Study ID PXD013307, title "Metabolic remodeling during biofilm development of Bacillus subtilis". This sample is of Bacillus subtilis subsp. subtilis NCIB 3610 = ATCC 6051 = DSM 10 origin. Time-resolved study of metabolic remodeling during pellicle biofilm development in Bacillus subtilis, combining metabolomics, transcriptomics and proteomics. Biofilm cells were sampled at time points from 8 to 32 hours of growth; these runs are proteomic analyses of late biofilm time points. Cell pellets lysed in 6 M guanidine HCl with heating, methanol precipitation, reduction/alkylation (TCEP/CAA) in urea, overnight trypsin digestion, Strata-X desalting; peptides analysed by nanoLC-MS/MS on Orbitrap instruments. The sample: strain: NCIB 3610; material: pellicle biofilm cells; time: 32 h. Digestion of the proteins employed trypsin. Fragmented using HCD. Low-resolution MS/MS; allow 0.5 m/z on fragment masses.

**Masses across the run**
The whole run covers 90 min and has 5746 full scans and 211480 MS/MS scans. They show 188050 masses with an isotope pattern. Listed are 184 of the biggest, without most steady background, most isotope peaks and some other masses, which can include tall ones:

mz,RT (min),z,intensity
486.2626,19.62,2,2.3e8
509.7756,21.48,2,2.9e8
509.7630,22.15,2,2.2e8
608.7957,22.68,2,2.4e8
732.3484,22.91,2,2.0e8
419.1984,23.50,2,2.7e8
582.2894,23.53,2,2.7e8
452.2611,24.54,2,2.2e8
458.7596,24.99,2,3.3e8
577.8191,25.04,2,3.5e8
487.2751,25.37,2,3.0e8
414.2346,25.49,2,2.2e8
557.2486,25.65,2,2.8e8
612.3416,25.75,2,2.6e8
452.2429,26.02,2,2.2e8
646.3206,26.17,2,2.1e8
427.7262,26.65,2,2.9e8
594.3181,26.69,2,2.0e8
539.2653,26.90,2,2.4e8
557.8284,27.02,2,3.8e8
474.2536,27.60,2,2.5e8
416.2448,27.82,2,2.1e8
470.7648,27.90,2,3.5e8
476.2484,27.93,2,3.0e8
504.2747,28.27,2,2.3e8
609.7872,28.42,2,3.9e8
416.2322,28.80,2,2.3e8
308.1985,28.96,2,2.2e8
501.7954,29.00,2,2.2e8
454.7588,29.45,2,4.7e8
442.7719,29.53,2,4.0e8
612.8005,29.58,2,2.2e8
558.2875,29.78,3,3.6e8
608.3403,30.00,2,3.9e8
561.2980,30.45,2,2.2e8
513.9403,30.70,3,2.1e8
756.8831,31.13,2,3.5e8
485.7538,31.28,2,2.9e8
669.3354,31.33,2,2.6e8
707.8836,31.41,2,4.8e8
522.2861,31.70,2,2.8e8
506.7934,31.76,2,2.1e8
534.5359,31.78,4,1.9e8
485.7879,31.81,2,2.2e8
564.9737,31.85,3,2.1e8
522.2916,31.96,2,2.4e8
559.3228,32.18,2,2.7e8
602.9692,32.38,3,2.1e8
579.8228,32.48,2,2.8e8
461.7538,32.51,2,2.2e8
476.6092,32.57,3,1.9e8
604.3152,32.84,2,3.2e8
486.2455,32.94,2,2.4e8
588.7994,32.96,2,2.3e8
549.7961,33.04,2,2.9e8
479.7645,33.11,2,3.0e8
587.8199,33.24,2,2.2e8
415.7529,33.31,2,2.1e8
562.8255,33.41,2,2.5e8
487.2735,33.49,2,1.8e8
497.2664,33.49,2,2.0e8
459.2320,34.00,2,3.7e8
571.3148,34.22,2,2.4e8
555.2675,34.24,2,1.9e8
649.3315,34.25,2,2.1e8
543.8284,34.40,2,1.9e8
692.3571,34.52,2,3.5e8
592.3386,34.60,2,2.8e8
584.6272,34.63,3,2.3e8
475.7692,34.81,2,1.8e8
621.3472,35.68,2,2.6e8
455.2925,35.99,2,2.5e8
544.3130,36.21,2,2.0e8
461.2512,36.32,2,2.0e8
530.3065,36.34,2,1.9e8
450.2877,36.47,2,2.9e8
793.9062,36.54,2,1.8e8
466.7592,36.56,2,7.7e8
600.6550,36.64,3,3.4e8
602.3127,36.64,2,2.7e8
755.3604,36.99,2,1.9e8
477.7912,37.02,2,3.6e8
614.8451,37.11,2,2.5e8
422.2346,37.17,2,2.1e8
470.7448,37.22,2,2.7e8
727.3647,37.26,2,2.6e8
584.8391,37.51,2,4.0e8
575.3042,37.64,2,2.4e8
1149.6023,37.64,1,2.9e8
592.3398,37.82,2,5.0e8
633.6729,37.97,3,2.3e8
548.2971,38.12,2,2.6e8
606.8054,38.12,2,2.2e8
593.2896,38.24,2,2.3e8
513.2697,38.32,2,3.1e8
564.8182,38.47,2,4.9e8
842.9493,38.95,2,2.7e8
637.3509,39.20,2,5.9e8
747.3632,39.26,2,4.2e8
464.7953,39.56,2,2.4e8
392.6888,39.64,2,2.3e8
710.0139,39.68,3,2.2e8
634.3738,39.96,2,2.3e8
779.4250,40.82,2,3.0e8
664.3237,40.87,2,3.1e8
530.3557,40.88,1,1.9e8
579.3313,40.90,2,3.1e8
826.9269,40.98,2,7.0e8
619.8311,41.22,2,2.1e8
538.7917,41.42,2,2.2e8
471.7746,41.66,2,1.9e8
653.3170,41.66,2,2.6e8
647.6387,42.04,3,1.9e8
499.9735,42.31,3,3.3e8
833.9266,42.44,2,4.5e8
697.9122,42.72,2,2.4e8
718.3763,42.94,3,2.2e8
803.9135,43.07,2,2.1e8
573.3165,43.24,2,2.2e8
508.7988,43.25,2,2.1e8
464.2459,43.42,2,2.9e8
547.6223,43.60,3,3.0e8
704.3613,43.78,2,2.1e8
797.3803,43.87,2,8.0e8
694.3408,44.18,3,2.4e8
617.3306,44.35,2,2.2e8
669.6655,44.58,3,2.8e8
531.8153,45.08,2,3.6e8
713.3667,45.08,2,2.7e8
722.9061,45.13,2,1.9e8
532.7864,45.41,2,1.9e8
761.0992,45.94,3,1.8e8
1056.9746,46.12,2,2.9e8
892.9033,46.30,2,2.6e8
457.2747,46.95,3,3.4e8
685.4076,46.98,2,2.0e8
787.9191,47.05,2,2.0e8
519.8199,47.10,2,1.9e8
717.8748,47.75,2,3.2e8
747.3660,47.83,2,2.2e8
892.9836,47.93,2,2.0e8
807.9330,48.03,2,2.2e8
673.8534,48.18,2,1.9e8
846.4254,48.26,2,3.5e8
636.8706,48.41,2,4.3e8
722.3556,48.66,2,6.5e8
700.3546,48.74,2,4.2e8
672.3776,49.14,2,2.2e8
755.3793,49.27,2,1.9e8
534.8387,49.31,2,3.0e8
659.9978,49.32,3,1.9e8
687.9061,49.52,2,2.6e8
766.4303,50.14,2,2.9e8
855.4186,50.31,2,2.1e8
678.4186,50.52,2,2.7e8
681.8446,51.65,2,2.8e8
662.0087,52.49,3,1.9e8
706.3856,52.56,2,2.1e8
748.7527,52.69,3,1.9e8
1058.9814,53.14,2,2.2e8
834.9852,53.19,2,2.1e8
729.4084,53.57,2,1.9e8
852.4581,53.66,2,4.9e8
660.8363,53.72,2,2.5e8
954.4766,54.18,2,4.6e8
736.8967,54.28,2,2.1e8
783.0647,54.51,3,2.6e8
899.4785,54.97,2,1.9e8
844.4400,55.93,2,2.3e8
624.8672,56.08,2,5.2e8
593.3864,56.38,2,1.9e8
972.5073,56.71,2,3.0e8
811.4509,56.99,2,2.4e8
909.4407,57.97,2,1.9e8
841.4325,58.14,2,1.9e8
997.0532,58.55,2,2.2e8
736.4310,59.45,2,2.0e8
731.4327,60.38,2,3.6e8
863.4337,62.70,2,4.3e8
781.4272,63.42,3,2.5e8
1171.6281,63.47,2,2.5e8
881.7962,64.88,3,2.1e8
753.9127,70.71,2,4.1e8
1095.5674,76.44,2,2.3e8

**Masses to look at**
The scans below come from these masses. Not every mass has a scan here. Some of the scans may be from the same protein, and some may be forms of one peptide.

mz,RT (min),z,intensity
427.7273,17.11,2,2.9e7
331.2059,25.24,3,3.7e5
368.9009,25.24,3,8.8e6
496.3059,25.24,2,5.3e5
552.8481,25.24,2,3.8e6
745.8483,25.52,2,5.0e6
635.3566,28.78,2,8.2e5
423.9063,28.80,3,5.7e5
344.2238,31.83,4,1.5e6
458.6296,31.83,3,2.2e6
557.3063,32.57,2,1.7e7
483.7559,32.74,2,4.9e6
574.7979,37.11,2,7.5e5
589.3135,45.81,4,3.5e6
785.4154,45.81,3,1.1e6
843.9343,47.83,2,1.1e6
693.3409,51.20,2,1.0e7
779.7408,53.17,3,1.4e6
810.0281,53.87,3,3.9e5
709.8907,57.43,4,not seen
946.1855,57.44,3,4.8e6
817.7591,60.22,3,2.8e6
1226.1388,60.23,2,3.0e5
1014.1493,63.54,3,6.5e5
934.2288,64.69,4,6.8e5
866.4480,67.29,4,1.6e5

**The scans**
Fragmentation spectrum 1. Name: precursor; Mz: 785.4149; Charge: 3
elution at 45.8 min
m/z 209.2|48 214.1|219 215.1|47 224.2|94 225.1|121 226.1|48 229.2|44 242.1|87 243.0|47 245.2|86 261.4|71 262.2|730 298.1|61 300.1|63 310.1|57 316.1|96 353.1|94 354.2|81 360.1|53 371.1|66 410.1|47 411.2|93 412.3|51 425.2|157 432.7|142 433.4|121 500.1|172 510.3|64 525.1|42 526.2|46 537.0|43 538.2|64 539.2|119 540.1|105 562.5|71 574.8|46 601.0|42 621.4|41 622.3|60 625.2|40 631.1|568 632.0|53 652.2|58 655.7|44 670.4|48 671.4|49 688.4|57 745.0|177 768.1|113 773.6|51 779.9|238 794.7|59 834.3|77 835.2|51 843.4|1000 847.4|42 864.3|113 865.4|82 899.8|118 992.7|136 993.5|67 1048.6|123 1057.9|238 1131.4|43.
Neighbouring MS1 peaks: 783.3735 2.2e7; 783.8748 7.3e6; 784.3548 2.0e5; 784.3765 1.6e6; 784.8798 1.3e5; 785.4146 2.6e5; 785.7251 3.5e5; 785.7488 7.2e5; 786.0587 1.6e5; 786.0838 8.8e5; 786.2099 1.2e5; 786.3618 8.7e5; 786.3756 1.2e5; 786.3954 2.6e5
Possible peptides:
  QLEGELPVLDLPADHARPPMR	0.99
Assigned peaks: 214.1 -> a2; 224.2 -> b2-H2O; 225.1 -> b2-NH3; 242.1 -> b2; 353.1 -> b3-H2O; 371.1 -> b3; 410.1 -> b4-H2O; 411.2 -> b4-NH3; 432.7 -> y7++; 500.1 -> y4; 631.1 -> y11++; 652.2 -> b6-H2O; 670.4 -> b6; 745.0 -> y13++; 843.4 -> y15++; 847.4 -> y7-NH3; 864.3 -> y7; 899.8 -> y16++; 992.7 -> y18++

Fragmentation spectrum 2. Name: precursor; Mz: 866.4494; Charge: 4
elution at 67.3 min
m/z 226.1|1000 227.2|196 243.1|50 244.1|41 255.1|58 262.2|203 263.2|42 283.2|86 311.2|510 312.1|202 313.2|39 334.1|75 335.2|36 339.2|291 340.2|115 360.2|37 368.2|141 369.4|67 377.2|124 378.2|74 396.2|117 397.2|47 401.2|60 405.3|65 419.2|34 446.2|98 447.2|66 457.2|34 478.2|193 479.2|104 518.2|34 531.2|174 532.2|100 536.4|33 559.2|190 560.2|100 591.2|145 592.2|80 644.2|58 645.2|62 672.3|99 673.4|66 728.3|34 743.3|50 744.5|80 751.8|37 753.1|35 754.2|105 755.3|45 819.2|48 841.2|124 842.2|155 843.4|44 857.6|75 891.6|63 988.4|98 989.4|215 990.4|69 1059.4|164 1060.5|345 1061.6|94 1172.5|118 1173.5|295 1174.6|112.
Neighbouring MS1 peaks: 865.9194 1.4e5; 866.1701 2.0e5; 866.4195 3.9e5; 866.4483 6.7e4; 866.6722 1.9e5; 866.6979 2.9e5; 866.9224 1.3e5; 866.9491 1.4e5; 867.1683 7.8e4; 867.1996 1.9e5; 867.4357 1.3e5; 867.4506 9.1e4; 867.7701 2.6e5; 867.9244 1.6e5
Possible peptides: unknown

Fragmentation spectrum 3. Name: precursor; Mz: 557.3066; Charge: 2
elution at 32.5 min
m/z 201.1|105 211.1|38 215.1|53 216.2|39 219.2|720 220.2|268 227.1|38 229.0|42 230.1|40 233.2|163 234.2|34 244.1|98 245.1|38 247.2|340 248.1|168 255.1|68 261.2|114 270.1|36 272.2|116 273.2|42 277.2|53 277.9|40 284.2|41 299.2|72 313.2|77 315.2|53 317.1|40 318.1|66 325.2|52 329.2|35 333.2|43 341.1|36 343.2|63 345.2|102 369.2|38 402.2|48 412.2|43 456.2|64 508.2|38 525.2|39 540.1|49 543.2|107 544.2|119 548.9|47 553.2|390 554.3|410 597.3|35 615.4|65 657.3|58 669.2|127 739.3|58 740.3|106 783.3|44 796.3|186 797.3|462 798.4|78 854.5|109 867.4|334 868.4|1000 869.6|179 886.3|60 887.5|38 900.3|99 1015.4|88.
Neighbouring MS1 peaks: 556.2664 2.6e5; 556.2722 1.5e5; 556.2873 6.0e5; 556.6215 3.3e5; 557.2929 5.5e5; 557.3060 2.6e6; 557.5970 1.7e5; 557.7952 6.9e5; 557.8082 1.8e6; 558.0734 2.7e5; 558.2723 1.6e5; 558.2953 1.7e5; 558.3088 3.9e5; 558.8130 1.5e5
Possible peptides:
  VFAGGEPLAPR	0.99
Assigned peaks: 219.2 -> a2; 229.0 -> b2-H2O; 247.2 -> b2; 255.1 -> y2-NH3; 272.2 -> y2; 318.1 -> b3; 343.2 -> y3; 456.2 -> y4; 543.2 -> b6-H2O; 553.2 -> y5; 739.3 -> y7; 796.3 -> y8; 867.4 -> y9

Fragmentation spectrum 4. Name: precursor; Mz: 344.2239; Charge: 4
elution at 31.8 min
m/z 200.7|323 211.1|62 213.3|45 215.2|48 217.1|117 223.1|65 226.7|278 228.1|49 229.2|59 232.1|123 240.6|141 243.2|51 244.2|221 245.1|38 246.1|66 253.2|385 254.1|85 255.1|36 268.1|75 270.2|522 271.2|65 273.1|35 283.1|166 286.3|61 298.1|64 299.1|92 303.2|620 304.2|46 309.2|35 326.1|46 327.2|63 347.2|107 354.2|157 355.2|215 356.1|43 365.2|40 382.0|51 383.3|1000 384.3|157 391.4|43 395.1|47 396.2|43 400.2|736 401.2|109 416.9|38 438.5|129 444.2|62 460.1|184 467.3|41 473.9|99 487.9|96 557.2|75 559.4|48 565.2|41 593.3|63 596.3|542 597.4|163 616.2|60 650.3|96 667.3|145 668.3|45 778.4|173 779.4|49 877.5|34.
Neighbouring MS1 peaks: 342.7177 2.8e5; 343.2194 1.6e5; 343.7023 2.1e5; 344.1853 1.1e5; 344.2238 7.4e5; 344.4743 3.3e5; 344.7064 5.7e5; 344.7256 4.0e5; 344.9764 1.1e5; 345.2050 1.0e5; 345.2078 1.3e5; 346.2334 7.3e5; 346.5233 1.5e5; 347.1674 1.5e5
Possible peptides:
  LRIPIGKPVPGAR	0.50
  LRLPIGKPVPGAR	0.50
Mass alone cannot separate the I and L versions.
Assigned peaks for the first candidate: 200.7 -> y4++; 228.1 -> y2-H2O; 229.2 -> y2-NH3; 240.6 -> b4++; 246.1 -> y2; 253.2 -> b2-NH3; 270.2 -> b2; 299.1 -> y9+++ or y6++; 303.2 -> y3; 355.2 -> a3; 365.2 -> b3-H2O; 383.3 -> b3; 384.3 -> b3 M+1; 391.4 -> y8++; 400.2 -> y4; 401.2 -> y4 M+1; 438.5 -> b8++; 487.9 -> b9++; 596.3 -> y6; 597.4 -> y6 M+1; 778.4 -> b7; 779.4 -> b7 M+1; 877.5 -> y9-NH3

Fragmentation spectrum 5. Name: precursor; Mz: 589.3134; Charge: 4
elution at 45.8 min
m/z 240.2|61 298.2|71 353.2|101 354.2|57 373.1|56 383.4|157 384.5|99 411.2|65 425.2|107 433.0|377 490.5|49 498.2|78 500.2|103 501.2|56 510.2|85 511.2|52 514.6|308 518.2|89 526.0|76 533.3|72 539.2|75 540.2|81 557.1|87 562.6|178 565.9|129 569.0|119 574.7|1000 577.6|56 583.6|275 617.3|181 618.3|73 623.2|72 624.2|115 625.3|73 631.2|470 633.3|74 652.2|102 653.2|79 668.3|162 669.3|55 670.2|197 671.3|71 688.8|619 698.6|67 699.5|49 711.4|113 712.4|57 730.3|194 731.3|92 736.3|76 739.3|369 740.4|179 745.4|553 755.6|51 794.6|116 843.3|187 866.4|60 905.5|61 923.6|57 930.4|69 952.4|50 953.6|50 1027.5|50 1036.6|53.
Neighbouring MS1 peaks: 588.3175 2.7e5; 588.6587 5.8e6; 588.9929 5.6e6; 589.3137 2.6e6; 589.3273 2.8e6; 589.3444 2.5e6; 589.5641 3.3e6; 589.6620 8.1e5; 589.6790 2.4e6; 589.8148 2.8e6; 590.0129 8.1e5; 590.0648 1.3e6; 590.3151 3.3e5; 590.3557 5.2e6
Same neutral mass as scan 1, at another charge and at about the same time. Recurring here: scan 1's b6, y4, y7++, y11++, y13++ and y15++.
Possible peptides:
  QLEGELPVLDLPADHARPPMR	0.99
Assigned peaks: 353.2 -> b3-H2O; 383.4 -> y10+++; 411.2 -> b4-NH3; 433.0 -> y7++; 500.2 -> y4; 526.0 -> y9++; 540.2 -> b5-NH3; 557.1 -> b5; 562.6 -> y15+++; 574.7 -> y10++; 631.2 -> y11++; 670.2 -> b6; 671.3 -> b6 M+1; 688.8 -> y12++ or b13++; 745.4 -> y13++; 794.6 -> y14++; 843.3 -> y15++; 866.4 -> b8

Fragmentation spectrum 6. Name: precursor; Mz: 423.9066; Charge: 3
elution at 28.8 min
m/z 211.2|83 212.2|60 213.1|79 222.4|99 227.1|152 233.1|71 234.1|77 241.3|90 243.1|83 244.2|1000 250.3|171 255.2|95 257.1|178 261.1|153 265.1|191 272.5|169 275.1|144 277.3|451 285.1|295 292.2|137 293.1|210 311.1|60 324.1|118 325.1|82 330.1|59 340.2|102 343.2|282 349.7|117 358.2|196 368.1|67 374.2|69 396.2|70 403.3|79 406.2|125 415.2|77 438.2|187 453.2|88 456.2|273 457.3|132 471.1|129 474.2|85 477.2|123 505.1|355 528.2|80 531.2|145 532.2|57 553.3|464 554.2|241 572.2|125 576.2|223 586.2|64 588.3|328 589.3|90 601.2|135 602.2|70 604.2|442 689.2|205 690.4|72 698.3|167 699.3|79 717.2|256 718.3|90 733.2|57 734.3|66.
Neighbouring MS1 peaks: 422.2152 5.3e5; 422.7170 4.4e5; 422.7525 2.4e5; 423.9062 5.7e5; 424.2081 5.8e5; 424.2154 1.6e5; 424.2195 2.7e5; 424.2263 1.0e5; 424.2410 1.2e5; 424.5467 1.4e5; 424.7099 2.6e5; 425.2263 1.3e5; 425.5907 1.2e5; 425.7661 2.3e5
Relative to scan 3, this peptide measures about 156.10 Da heavier. Shared peaks include scan 3's y3, y4 and y5. Moved by the same mass: scan 3's b2 to 403.3 (b3 here), b3 to 474.2 (b4 here).
Possible peptides:
  RVFAGGEPLAPR	0.99
Assigned peaks: 277.3 -> y5++; 343.2 -> y3; 403.3 -> b3; 438.2 -> y4-H2O; 456.2 -> y4; 474.2 -> b4; 531.2 -> b5; 532.2 -> b5 M+1; 553.3 -> y5; 588.3 -> b6; 589.3 -> b6 M+1; 717.2 -> b7; 718.3 -> b7 M+1

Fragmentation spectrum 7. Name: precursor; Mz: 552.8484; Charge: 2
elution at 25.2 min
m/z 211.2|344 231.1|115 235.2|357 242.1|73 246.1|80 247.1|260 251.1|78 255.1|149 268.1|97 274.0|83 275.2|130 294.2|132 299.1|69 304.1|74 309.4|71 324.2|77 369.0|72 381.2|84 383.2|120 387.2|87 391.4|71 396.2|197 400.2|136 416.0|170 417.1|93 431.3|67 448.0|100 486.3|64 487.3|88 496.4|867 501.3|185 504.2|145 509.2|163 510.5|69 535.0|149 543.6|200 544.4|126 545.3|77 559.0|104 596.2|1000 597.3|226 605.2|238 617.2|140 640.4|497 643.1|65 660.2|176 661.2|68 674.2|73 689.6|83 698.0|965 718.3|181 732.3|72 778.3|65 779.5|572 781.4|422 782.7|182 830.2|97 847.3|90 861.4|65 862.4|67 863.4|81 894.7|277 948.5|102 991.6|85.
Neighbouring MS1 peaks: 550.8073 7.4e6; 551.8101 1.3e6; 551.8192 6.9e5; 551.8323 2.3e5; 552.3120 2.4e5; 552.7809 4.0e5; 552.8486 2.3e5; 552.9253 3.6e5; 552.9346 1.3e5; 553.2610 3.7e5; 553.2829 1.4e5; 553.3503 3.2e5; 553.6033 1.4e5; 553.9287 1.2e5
Possible peptides:
  IPIGKPVPGAR	0.50
  LPIGKPVPGAR	0.50
Mass alone cannot separate the I and L versions.
Assigned peaks for the first candidate: 211.2 -> b2; 246.1 -> y2; 324.2 -> b3; 381.2 -> b4; 383.2 -> y4-NH3; 391.4 -> y8++; 400.2 -> y4; 448.0 -> y9++; 496.4 -> y10++; 509.2 -> b5; 543.6 -> prec-H2O++; 596.2 -> y6; 597.3 -> y6 M+1; 781.4 -> y8; 894.7 -> y9; 991.6 -> y10

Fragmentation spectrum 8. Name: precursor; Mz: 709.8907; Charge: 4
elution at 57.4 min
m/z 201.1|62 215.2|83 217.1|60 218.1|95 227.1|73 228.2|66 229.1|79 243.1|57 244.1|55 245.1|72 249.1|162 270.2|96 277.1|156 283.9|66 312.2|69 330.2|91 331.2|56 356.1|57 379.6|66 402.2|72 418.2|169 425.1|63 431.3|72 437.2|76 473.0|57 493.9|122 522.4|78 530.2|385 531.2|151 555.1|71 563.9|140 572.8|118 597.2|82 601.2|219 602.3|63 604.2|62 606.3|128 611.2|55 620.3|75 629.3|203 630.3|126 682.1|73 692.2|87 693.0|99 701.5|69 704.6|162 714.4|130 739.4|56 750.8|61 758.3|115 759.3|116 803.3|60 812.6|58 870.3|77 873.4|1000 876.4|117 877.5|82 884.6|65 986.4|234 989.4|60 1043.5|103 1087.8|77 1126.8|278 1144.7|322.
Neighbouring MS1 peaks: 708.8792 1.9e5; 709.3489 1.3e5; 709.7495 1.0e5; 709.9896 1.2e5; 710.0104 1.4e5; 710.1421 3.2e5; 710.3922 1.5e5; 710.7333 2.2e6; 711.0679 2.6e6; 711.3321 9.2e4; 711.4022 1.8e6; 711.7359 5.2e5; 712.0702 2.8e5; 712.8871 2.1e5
Possible peptides:
  LYVLDPHLAVQPSGVAGELYIAGAGVAR	0.90
Assigned peaks: 229.1 -> y2-NH3; 249.1 -> a2; 277.1 -> b2; 402.2 -> y4; 530.2 -> y6; 531.2 -> y6 M+1; 601.2 -> y7; 602.3 -> y7 M+1; 604.2 -> b5; 701.5 -> b6; 714.4 -> y8

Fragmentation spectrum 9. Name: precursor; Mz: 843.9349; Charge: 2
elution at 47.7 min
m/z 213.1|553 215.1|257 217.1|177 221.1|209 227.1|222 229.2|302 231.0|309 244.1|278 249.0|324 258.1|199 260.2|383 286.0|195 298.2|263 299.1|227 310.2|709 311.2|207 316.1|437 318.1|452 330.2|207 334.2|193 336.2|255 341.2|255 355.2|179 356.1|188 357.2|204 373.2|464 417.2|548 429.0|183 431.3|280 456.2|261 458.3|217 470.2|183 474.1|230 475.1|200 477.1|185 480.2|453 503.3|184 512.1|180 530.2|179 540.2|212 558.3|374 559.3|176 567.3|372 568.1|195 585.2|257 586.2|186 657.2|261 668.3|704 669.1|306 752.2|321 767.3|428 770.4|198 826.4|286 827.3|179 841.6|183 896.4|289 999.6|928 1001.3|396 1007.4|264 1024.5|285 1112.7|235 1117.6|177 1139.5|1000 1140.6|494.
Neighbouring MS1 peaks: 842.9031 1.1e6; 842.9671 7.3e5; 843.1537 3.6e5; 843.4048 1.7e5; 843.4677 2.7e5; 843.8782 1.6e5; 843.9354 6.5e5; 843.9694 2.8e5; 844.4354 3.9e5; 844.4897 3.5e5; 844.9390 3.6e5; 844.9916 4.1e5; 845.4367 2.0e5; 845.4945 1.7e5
Possible peptides:
  VSFTLDQEVTSGLYK	0.99
Assigned peaks: 310.2 -> y2; 316.1 -> b3-H2O; 334.2 -> b3; 417.2 -> b4-H2O; 480.2 -> y4; 530.2 -> b5-H2O; 567.3 -> y5; 668.3 -> y6; 669.1 -> y6 M+1; 767.3 -> y7; 896.4 -> y8; 1024.5 -> y9; 1139.5 -> y10; 1140.6 -> y10 M+1

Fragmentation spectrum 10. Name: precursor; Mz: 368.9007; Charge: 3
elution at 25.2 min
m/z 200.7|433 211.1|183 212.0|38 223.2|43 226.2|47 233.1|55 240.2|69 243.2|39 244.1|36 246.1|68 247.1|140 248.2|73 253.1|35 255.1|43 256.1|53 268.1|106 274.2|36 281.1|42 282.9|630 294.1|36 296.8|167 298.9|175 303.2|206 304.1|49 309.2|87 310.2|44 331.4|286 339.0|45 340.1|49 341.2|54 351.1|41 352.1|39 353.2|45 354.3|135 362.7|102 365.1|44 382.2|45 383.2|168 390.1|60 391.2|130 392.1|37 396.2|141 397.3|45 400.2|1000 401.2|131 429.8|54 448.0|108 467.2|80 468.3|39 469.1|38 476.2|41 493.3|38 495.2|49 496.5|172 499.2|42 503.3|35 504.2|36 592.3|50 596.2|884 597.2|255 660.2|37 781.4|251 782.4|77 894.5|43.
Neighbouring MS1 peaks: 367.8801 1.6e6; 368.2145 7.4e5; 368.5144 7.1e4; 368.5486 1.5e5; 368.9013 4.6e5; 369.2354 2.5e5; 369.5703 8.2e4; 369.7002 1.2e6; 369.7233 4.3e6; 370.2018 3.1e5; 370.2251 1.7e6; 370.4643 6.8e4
Possible peptides:
  IPIGKPVPGAR	0.50
  LPIGKPVPGAR	0.50
Mass alone cannot separate the I and L versions.
Assigned peaks for the first candidate: 200.7 -> y4++; 211.1 -> b2; 246.1 -> y2; 298.9 -> y6++ or y9+++; 303.2 -> y3; 331.4 -> y10+++; 362.7 -> y7++; 391.2 -> y8++; 400.2 -> y4; 401.2 -> y4 M+1; 448.0 -> y9++; 496.5 -> y10++; 499.2 -> y5; 596.2 -> y6; 597.2 -> y6 M+1; 781.4 -> y8; 782.4 -> y8 M+1; 894.5 -> y9

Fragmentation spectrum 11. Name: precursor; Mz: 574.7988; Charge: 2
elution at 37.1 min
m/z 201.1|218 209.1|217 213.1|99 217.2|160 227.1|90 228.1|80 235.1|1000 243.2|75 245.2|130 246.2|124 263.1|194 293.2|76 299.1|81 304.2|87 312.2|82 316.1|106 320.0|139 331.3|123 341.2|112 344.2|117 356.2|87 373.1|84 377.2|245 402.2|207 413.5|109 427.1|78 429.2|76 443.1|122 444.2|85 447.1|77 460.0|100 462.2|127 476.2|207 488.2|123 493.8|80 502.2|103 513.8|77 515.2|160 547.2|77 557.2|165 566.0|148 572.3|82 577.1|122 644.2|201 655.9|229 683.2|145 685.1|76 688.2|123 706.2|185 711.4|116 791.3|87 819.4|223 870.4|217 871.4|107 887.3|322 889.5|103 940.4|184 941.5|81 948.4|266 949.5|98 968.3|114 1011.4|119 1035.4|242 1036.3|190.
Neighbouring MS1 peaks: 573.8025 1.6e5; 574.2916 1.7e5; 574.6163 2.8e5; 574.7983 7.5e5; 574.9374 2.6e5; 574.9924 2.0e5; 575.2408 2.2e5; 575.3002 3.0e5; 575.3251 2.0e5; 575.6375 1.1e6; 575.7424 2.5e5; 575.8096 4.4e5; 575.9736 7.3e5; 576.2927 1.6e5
Possible peptides:
  LSEDDIVMVK	0.99
Assigned peaks: 201.1 -> b2; 246.2 -> y2; 312.2 -> b3-H2O; 377.2 -> y3; 427.1 -> b4-H2O; 476.2 -> y4; 566.0 -> prec-H2O++; 572.3 -> y5-NH3; 819.4 -> y7; 948.4 -> y8; 949.5 -> y8 M+1; 1035.4 -> y9; 1036.3 -> y9 M+1

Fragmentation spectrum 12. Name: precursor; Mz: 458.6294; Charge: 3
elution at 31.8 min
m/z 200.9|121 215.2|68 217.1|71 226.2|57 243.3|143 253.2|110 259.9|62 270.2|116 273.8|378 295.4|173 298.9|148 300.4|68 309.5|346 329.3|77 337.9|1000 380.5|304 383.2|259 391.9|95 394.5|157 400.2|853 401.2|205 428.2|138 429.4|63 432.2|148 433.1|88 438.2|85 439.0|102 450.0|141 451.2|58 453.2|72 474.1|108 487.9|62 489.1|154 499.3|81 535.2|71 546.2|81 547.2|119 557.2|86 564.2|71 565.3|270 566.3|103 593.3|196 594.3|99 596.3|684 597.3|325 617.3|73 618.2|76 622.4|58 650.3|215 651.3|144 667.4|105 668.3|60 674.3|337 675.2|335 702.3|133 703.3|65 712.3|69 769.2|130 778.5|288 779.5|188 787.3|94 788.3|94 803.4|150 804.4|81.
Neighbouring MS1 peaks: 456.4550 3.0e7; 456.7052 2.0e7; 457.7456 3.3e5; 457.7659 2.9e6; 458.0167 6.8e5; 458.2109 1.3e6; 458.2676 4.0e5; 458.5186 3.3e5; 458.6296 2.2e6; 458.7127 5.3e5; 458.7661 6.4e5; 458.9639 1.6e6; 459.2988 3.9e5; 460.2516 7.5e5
Possible peptides:
  LRIPIGKPVPGAR	0.50
  LRLPIGKPVPGAR	0.50
Mass alone cannot separate the I and L versions.
Assigned peaks for the first candidate: 253.2 -> b2-NH3; 270.2 -> b2; 298.9 -> y6++ or y9+++; 383.2 -> b3; 400.2 -> y4; 401.2 -> y4 M+1; 438.2 -> b8++; 499.3 -> y5; 565.3 -> b11++ or a5; 593.3 -> b5; 594.3 -> b5 M+1; 596.3 -> y6; 597.3 -> y6 M+1; 650.3 -> b6; 778.5 -> b7; 779.5 -> b7 M+1

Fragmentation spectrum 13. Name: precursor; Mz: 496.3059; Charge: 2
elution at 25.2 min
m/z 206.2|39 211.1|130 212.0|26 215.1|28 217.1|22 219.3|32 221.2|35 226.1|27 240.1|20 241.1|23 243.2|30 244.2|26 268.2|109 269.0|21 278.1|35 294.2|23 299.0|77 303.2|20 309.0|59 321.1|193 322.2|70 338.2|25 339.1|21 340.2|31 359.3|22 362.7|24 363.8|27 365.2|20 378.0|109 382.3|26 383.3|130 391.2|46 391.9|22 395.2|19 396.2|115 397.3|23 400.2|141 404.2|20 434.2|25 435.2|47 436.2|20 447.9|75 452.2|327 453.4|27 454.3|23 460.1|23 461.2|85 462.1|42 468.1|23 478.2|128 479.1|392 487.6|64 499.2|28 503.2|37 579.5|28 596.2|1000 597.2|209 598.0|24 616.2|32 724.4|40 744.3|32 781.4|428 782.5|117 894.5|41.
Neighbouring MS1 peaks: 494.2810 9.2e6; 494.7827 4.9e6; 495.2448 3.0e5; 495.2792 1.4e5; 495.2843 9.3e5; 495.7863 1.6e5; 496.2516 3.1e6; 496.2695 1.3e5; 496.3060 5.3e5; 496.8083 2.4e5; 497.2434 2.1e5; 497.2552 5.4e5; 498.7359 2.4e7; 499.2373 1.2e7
Possible peptides:
  PIGKPVPGAR	0.99
Assigned peaks: 211.1 -> b2; 240.1 -> a3; 268.2 -> b3; 303.2 -> y3; 362.7 -> y7++; 391.2 -> y8++; 396.2 -> b4; 397.3 -> b4 M+1; 400.2 -> y4; 499.2 -> y5; 596.2 -> y6; 597.2 -> y6 M+1; 724.4 -> y7; 781.4 -> y8; 782.5 -> y8 M+1; 894.5 -> y9

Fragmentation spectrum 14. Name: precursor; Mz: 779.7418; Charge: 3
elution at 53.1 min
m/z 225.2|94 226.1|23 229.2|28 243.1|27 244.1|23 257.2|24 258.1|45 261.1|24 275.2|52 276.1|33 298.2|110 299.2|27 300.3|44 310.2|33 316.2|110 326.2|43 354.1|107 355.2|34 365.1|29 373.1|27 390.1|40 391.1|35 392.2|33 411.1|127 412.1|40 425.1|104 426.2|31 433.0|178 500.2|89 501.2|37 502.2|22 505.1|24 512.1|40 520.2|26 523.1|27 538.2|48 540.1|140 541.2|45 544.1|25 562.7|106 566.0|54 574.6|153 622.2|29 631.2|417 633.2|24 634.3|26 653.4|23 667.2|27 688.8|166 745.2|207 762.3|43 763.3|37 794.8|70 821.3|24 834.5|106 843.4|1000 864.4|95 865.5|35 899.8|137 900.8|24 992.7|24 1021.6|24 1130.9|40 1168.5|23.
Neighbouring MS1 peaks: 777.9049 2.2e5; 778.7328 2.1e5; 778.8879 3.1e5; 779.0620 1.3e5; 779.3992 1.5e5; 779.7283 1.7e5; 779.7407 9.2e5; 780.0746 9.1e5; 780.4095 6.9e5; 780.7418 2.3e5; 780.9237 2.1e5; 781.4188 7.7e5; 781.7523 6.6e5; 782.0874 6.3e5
Against scan 1, the neutral mass is about 17.02 Da lighter. Recurring here: scan 1's y4, y7, y7++, y11++, y13++, y15++, y16++ and y18++. Shifted by that mass: scan 1's b2 to 225.2, b3 to 354.1, b6 to 653.4.
Possible peptides:
  [-17.0265]-QLEGELPVLDLPADHARPPMR	0.99
Assigned peaks: 225.2 -> b2; 326.2 -> a3; 354.1 -> b3; 355.2 -> b3 M+1; 411.1 -> b4; 412.1 -> b4 M+1; 425.1 -> b8++; 433.0 -> y7++; 500.2 -> y4; 501.2 -> y4 M+1; 512.1 -> a5; 540.1 -> b5; 541.2 -> b5 M+1; 562.7 -> y15+++; 574.6 -> y10++; 631.2 -> y11++; 653.4 -> b6; 688.8 -> y12++; 745.2 -> y13++; 843.4 -> y15++; 864.4 -> y7; 865.5 -> y7 M+1; 899.8 -> y16++; 992.7 -> y18++

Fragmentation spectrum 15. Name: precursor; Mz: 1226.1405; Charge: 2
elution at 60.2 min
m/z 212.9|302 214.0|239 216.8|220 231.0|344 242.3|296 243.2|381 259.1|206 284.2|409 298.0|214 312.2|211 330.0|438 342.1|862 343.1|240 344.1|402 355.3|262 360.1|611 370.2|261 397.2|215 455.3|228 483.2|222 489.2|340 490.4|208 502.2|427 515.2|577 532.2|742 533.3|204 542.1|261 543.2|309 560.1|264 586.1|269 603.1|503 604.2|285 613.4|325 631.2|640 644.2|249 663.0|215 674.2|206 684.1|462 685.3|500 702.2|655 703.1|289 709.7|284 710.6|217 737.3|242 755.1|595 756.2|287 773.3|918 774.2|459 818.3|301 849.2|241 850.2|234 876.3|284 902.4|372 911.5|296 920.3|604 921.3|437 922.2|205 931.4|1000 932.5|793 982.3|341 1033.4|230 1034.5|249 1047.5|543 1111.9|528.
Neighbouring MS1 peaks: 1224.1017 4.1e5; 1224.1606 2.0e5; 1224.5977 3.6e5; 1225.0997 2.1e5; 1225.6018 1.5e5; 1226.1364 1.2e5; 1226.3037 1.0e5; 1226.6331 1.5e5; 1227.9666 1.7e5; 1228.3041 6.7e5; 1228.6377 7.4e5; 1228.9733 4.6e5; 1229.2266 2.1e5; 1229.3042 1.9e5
Possible peptides:
  TEEEAAAAFIKPFDLSQAPLFR	0.90
Assigned peaks: 212.9 -> b2-H2O; 231.0 -> b2; 342.1 -> b3-H2O; 360.1 -> b3; 489.2 -> b4; 532.2 -> y4; 533.3 -> y4 M+1; 542.1 -> b5-H2O; 560.1 -> b5; 631.2 -> b6; 674.2 -> a7; 702.2 -> b7; 703.1 -> b7 M+1; 709.7 -> y12++; 773.3 -> b8; 774.2 -> b8 M+1; 818.3 -> y7; 911.5 -> y16++; 920.3 -> b9; 921.3 -> b9 M+1; 931.4 -> y8; 1033.4 -> b10

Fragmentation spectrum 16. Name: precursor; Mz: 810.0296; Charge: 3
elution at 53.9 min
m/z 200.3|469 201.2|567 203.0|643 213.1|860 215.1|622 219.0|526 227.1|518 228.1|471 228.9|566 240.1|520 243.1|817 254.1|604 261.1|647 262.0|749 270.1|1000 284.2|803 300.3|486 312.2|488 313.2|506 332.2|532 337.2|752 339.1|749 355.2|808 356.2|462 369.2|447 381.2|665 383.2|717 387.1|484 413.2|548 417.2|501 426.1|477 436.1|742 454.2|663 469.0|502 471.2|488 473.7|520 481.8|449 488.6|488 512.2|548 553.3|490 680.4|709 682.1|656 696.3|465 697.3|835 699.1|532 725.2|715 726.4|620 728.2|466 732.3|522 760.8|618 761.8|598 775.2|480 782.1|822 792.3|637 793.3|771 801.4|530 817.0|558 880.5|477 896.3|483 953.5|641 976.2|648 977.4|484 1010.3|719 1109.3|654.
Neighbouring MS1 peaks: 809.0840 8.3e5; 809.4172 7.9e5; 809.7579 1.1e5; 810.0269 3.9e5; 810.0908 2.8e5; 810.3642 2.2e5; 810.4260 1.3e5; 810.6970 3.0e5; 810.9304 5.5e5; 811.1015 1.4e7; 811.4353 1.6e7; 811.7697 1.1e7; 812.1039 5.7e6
Possible peptides: no reliable match

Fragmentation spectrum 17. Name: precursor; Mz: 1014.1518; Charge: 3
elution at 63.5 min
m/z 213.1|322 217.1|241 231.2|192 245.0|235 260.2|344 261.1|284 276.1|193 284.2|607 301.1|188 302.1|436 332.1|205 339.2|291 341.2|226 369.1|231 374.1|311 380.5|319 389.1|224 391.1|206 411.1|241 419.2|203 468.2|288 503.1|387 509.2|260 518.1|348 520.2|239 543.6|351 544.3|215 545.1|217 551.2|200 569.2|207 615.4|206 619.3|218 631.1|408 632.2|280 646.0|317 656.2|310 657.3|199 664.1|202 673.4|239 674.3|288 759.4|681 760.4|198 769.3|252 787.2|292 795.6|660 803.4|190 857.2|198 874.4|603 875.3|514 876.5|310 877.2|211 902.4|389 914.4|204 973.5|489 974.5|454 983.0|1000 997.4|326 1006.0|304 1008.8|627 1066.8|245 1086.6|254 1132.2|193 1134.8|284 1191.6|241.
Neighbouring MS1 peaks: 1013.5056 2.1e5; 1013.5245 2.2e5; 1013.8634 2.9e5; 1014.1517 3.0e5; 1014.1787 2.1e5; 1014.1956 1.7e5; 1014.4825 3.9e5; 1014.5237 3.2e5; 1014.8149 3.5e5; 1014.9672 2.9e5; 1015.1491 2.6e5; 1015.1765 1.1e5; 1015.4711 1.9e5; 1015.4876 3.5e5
Possible peptides:
  ETAMEAFEHQDYPFEELVDKLELTR	0.99
Assigned peaks: 217.1 -> b4++; 231.2 -> b2; 276.1 -> y2; 302.1 -> b3; 389.1 -> y3; 518.1 -> y4; 759.4 -> y6; 760.4 -> y6 M+1; 874.4 -> y7; 973.5 -> y8; 1066.8 -> y17++; 1086.6 -> y9

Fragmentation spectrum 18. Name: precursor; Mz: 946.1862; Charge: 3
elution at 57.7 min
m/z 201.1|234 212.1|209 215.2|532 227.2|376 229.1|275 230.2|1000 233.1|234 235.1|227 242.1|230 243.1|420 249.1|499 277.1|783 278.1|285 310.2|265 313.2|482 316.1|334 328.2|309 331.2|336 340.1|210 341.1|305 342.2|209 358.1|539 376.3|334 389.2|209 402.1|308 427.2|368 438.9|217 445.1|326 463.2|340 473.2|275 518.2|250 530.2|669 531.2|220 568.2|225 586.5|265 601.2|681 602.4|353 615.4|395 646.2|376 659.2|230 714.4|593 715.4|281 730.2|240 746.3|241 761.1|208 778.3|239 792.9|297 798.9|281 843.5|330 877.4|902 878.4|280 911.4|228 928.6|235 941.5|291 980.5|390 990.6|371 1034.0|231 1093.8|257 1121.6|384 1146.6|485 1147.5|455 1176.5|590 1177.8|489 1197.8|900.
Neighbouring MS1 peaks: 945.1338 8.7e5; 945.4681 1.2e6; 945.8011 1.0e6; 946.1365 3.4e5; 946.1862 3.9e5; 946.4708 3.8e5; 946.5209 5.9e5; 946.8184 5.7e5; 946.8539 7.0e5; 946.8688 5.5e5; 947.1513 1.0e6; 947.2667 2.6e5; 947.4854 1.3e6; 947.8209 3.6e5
The same neutral mass as scan 8, in a different charge state and at about the same time. The peaks in common include scan 8's b2, y4, y6, y7 and y8.
Possible peptides:
  LYVLDPHLAVQPSGVAGELYIAGAGVAR	0.90
Assigned peaks: 229.1 -> y2-NH3; 249.1 -> a2; 277.1 -> b2; 402.1 -> y4; 473.2 -> y5; 530.2 -> y6; 531.2 -> y6 M+1; 601.2 -> y7; 602.4 -> y7 M+1; 714.4 -> y8; 715.4 -> y8 M+1; 746.3 -> y16++ or b14++; 877.4 -> y9; 878.4 -> y9 M+1; 980.5 -> b19++; 990.6 -> y10; 1121.6 -> b10; 1176.5 -> y12

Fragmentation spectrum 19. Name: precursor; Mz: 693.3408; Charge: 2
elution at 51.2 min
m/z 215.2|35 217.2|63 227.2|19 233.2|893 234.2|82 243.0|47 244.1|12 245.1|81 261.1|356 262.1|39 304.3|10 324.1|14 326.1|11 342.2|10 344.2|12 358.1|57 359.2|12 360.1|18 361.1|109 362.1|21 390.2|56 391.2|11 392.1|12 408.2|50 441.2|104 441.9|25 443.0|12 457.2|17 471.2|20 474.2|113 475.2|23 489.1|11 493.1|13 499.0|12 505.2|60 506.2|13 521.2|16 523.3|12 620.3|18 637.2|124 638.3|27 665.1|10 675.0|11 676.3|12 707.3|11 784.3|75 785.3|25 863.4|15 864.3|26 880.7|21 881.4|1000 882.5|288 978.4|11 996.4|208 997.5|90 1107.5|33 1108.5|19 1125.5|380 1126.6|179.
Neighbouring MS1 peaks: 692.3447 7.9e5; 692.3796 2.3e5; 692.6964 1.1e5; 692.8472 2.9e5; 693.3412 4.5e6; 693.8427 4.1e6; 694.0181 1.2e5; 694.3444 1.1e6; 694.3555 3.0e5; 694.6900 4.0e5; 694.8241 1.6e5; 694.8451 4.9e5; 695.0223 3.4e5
Possible peptides:
  FLEDPFYLGER	0.99
Assigned peaks: 233.2 -> a2; 243.0 -> b2-H2O; 261.1 -> b2; 361.1 -> y3; 390.2 -> b3; 391.2 -> b3 M+1; 441.2 -> y7++; 474.2 -> y4; 475.2 -> y4 M+1; 505.2 -> b4; 506.2 -> b4 M+1; 637.2 -> y5; 638.3 -> y5 M+1; 784.3 -> y6; 785.3 -> y6 M+1; 864.3 -> y7-NH3; 881.4 -> y7; 882.5 -> y7 M+1; 996.4 -> y8; 997.5 -> y8 M+1; 1107.5 -> y9-H2O; 1125.5 -> y9; 1126.6 -> y9 M+1

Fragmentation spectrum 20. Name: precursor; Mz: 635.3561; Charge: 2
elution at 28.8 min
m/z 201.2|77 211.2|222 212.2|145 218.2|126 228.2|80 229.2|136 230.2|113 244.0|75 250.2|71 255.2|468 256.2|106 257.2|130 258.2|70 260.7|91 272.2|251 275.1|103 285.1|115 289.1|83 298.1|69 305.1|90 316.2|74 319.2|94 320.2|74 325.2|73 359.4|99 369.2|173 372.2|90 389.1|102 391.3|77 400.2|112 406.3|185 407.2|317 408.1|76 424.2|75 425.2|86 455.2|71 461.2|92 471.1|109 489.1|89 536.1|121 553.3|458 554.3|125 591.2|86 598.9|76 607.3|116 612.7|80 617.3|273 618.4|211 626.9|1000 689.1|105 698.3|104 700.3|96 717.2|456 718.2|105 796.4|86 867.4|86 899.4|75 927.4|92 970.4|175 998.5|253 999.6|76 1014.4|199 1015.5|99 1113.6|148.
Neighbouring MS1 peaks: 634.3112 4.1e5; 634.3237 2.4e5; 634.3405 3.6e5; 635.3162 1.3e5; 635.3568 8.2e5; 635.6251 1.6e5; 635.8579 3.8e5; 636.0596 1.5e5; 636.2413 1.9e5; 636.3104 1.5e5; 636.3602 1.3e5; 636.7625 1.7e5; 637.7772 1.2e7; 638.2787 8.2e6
Compared with scan 3, this peptide measures about 156.10 Da heavier. Recurring here: scan 3's y2, y5 and y9.
Possible peptides:
  RVFAGGEPLAPR	0.99
Assigned peaks: 228.2 -> a2; 255.2 -> y2-NH3; 272.2 -> y2; 325.2 -> y3-H2O; 553.3 -> y5; 554.3 -> y5 M+1; 700.3 -> b7-NH3; 717.2 -> b7; 718.2 -> b7 M+1; 796.4 -> y8 or b8-H2O; 867.4 -> y9; 899.4 -> a9; 927.4 -> b9; 998.5 -> b10; 999.6 -> b10 M+1; 1014.4 -> y10; 1015.5 -> y10 M+1; 1113.6 -> y11

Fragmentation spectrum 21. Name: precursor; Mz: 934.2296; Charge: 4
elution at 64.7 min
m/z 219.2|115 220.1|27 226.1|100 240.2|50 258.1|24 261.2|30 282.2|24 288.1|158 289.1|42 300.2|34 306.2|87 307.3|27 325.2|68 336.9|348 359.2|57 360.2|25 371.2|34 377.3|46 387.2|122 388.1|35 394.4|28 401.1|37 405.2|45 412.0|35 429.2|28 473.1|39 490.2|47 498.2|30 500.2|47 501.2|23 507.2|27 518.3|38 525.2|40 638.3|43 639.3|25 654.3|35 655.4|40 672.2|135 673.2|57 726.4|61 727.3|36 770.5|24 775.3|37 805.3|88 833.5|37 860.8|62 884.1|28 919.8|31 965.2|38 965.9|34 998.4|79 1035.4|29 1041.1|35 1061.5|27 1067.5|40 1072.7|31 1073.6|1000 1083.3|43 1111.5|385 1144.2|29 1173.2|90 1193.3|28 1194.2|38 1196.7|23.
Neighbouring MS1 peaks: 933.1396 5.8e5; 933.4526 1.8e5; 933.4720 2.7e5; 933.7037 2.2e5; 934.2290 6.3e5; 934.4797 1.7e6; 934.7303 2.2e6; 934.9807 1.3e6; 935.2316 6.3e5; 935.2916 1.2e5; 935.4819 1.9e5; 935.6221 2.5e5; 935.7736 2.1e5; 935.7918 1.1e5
Possible peptides:
  FASVLPQVSLIHGYGPTEATVDAAFYVLDPERDR	0.99
Assigned peaks: 219.2 -> b2; 288.1 -> b3-H2O or y4++; 306.2 -> b3; 336.9 -> y5++; 387.2 -> b4-H2O; 388.1 -> b4-H2O M+1; 405.2 -> b4; 518.3 -> b5; 654.3 -> y5-H2O; 672.2 -> y5; 673.2 -> y5 M+1; 1111.5 -> y20++; 1193.3 -> y21++

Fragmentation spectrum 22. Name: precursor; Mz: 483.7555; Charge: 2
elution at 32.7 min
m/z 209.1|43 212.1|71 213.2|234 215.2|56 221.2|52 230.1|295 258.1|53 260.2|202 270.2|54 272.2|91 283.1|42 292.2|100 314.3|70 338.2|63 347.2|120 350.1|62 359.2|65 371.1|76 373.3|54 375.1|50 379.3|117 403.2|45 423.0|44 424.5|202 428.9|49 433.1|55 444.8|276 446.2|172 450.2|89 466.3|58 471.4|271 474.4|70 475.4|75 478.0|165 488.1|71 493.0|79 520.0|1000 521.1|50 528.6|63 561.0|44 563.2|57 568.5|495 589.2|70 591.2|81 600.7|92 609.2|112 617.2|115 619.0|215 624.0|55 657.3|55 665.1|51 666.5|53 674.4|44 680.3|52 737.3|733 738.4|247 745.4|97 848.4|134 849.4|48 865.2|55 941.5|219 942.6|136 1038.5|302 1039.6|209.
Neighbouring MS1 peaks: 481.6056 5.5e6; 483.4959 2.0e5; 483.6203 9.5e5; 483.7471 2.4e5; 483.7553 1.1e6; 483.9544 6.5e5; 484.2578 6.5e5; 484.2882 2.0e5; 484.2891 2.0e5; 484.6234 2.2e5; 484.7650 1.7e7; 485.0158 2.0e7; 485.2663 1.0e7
Possible peptides:
  TQGAYWLK	0.99
Assigned peaks: 212.1 -> b2-H2O; 213.2 -> b2-NH3; 230.1 -> b2; 260.2 -> y2; 270.2 -> b3-NH3; 446.2 -> y3; 609.2 -> y4; 680.3 -> y5; 737.3 -> y6; 738.4 -> y6 M+1; 848.4 -> y7-NH3; 849.4 -> y7-NH3 M+1

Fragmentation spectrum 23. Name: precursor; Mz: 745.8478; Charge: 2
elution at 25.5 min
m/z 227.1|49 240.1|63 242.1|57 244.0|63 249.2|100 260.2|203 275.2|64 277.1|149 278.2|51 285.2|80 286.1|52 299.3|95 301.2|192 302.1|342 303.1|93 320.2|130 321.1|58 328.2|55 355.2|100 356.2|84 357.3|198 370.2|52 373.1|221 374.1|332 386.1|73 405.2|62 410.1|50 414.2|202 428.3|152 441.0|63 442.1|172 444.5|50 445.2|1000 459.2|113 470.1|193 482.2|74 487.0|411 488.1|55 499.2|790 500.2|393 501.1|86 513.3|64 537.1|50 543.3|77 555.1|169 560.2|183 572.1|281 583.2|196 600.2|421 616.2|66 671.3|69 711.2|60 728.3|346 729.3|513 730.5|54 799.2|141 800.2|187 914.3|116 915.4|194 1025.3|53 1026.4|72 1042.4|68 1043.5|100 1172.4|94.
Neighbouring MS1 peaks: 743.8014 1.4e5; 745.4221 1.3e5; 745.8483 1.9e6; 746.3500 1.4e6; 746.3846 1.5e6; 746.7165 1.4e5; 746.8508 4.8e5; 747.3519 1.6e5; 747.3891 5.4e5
Possible peptides:
  TAFEQDAGGDPVQR	0.99
Assigned peaks: 285.2 -> y2-H2O; 302.1 -> b3-H2O; 320.2 -> b3; 482.2 -> y4-NH3; 499.2 -> y4; 560.2 -> b5-NH3; 671.3 -> y6; 711.2 -> y7-NH3; 728.3 -> y7; 799.2 -> y8; 914.3 -> y9; 1025.3 -> y10-NH3; 1042.4 -> y10

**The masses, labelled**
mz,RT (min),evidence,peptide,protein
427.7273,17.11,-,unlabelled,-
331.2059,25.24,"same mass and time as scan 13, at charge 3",PIGKPVPGAR,ppsC (or a close relative)
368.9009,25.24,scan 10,IPIGKPVPGAR (I or L uncertain),ppsC (or a close relative)
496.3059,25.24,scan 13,PIGKPVPGAR,ppsC (or a close relative)
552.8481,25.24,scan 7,IPIGKPVPGAR (I or L uncertain),ppsC (or a close relative)
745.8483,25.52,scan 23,TAFEQDAGGDPVQR,ppsC
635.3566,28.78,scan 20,RVFAGGEPLAPR,ppsC (or a close relative)
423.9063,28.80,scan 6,RVFAGGEPLAPR,ppsC (or a close relative)
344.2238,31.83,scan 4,LRIPIGKPVPGAR (I or L uncertain),ppsC (or a close relative)
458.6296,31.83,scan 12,LRIPIGKPVPGAR (I or L uncertain),ppsC (or a close relative)
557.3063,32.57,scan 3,VFAGGEPLAPR,ppsC (or a close relative)
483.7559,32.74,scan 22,TQGAYWLK,ppsC
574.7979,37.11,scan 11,LSEDDIVMVK,ppsC (or a close relative)
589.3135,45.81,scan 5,QLEGELPVLDLPADHARPPMR,ppsC
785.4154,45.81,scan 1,QLEGELPVLDLPADHARPPMR,ppsC
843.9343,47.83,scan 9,VSFTLDQEVTSGLYK,ppsC
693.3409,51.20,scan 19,FLEDPFYLGER,ppsC
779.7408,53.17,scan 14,[-17.0265]-QLEGELPVLDLPADHARPPMR,ppsC
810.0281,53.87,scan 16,unlabelled,-
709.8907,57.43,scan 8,LYVLDPHLAVQPSGVAGELYIAGAGVAR,ppsC (or a close relative)
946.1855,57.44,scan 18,LYVLDPHLAVQPSGVAGELYIAGAGVAR,ppsC (or a close relative)
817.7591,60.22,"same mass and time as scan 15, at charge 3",TEEEAAAAFIKPFDLSQAPLFR,ppsC
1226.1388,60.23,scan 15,TEEEAAAAFIKPFDLSQAPLFR,ppsC
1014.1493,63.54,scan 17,ETAMEAFEHQDYPFEELVDKLELTR,ppsC
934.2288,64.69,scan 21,FASVLPQVSLIHGYGPTEATVDAAFYVLDPERDR,ppsC (or a close relative)
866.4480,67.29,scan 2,unlabelled,-

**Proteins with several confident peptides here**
- Scans 1, 3, 4, 5, 6, 7, 8, 9, 10, 11, 12, 13, 14, 15, 17, 18, 19, 20, 21, 22 and 23: 15 peptides of Plipastatin synthase subunit C (ppsC, P39847). These scans cover residues 642-651, 726-737, 742-775, 778-818, 831-841, 1113-1126, 1144-1165, 1233-1261, 1268-1282 and 1358-1382 of its 2555 residues. 8 of the peptides could also come from a close relative.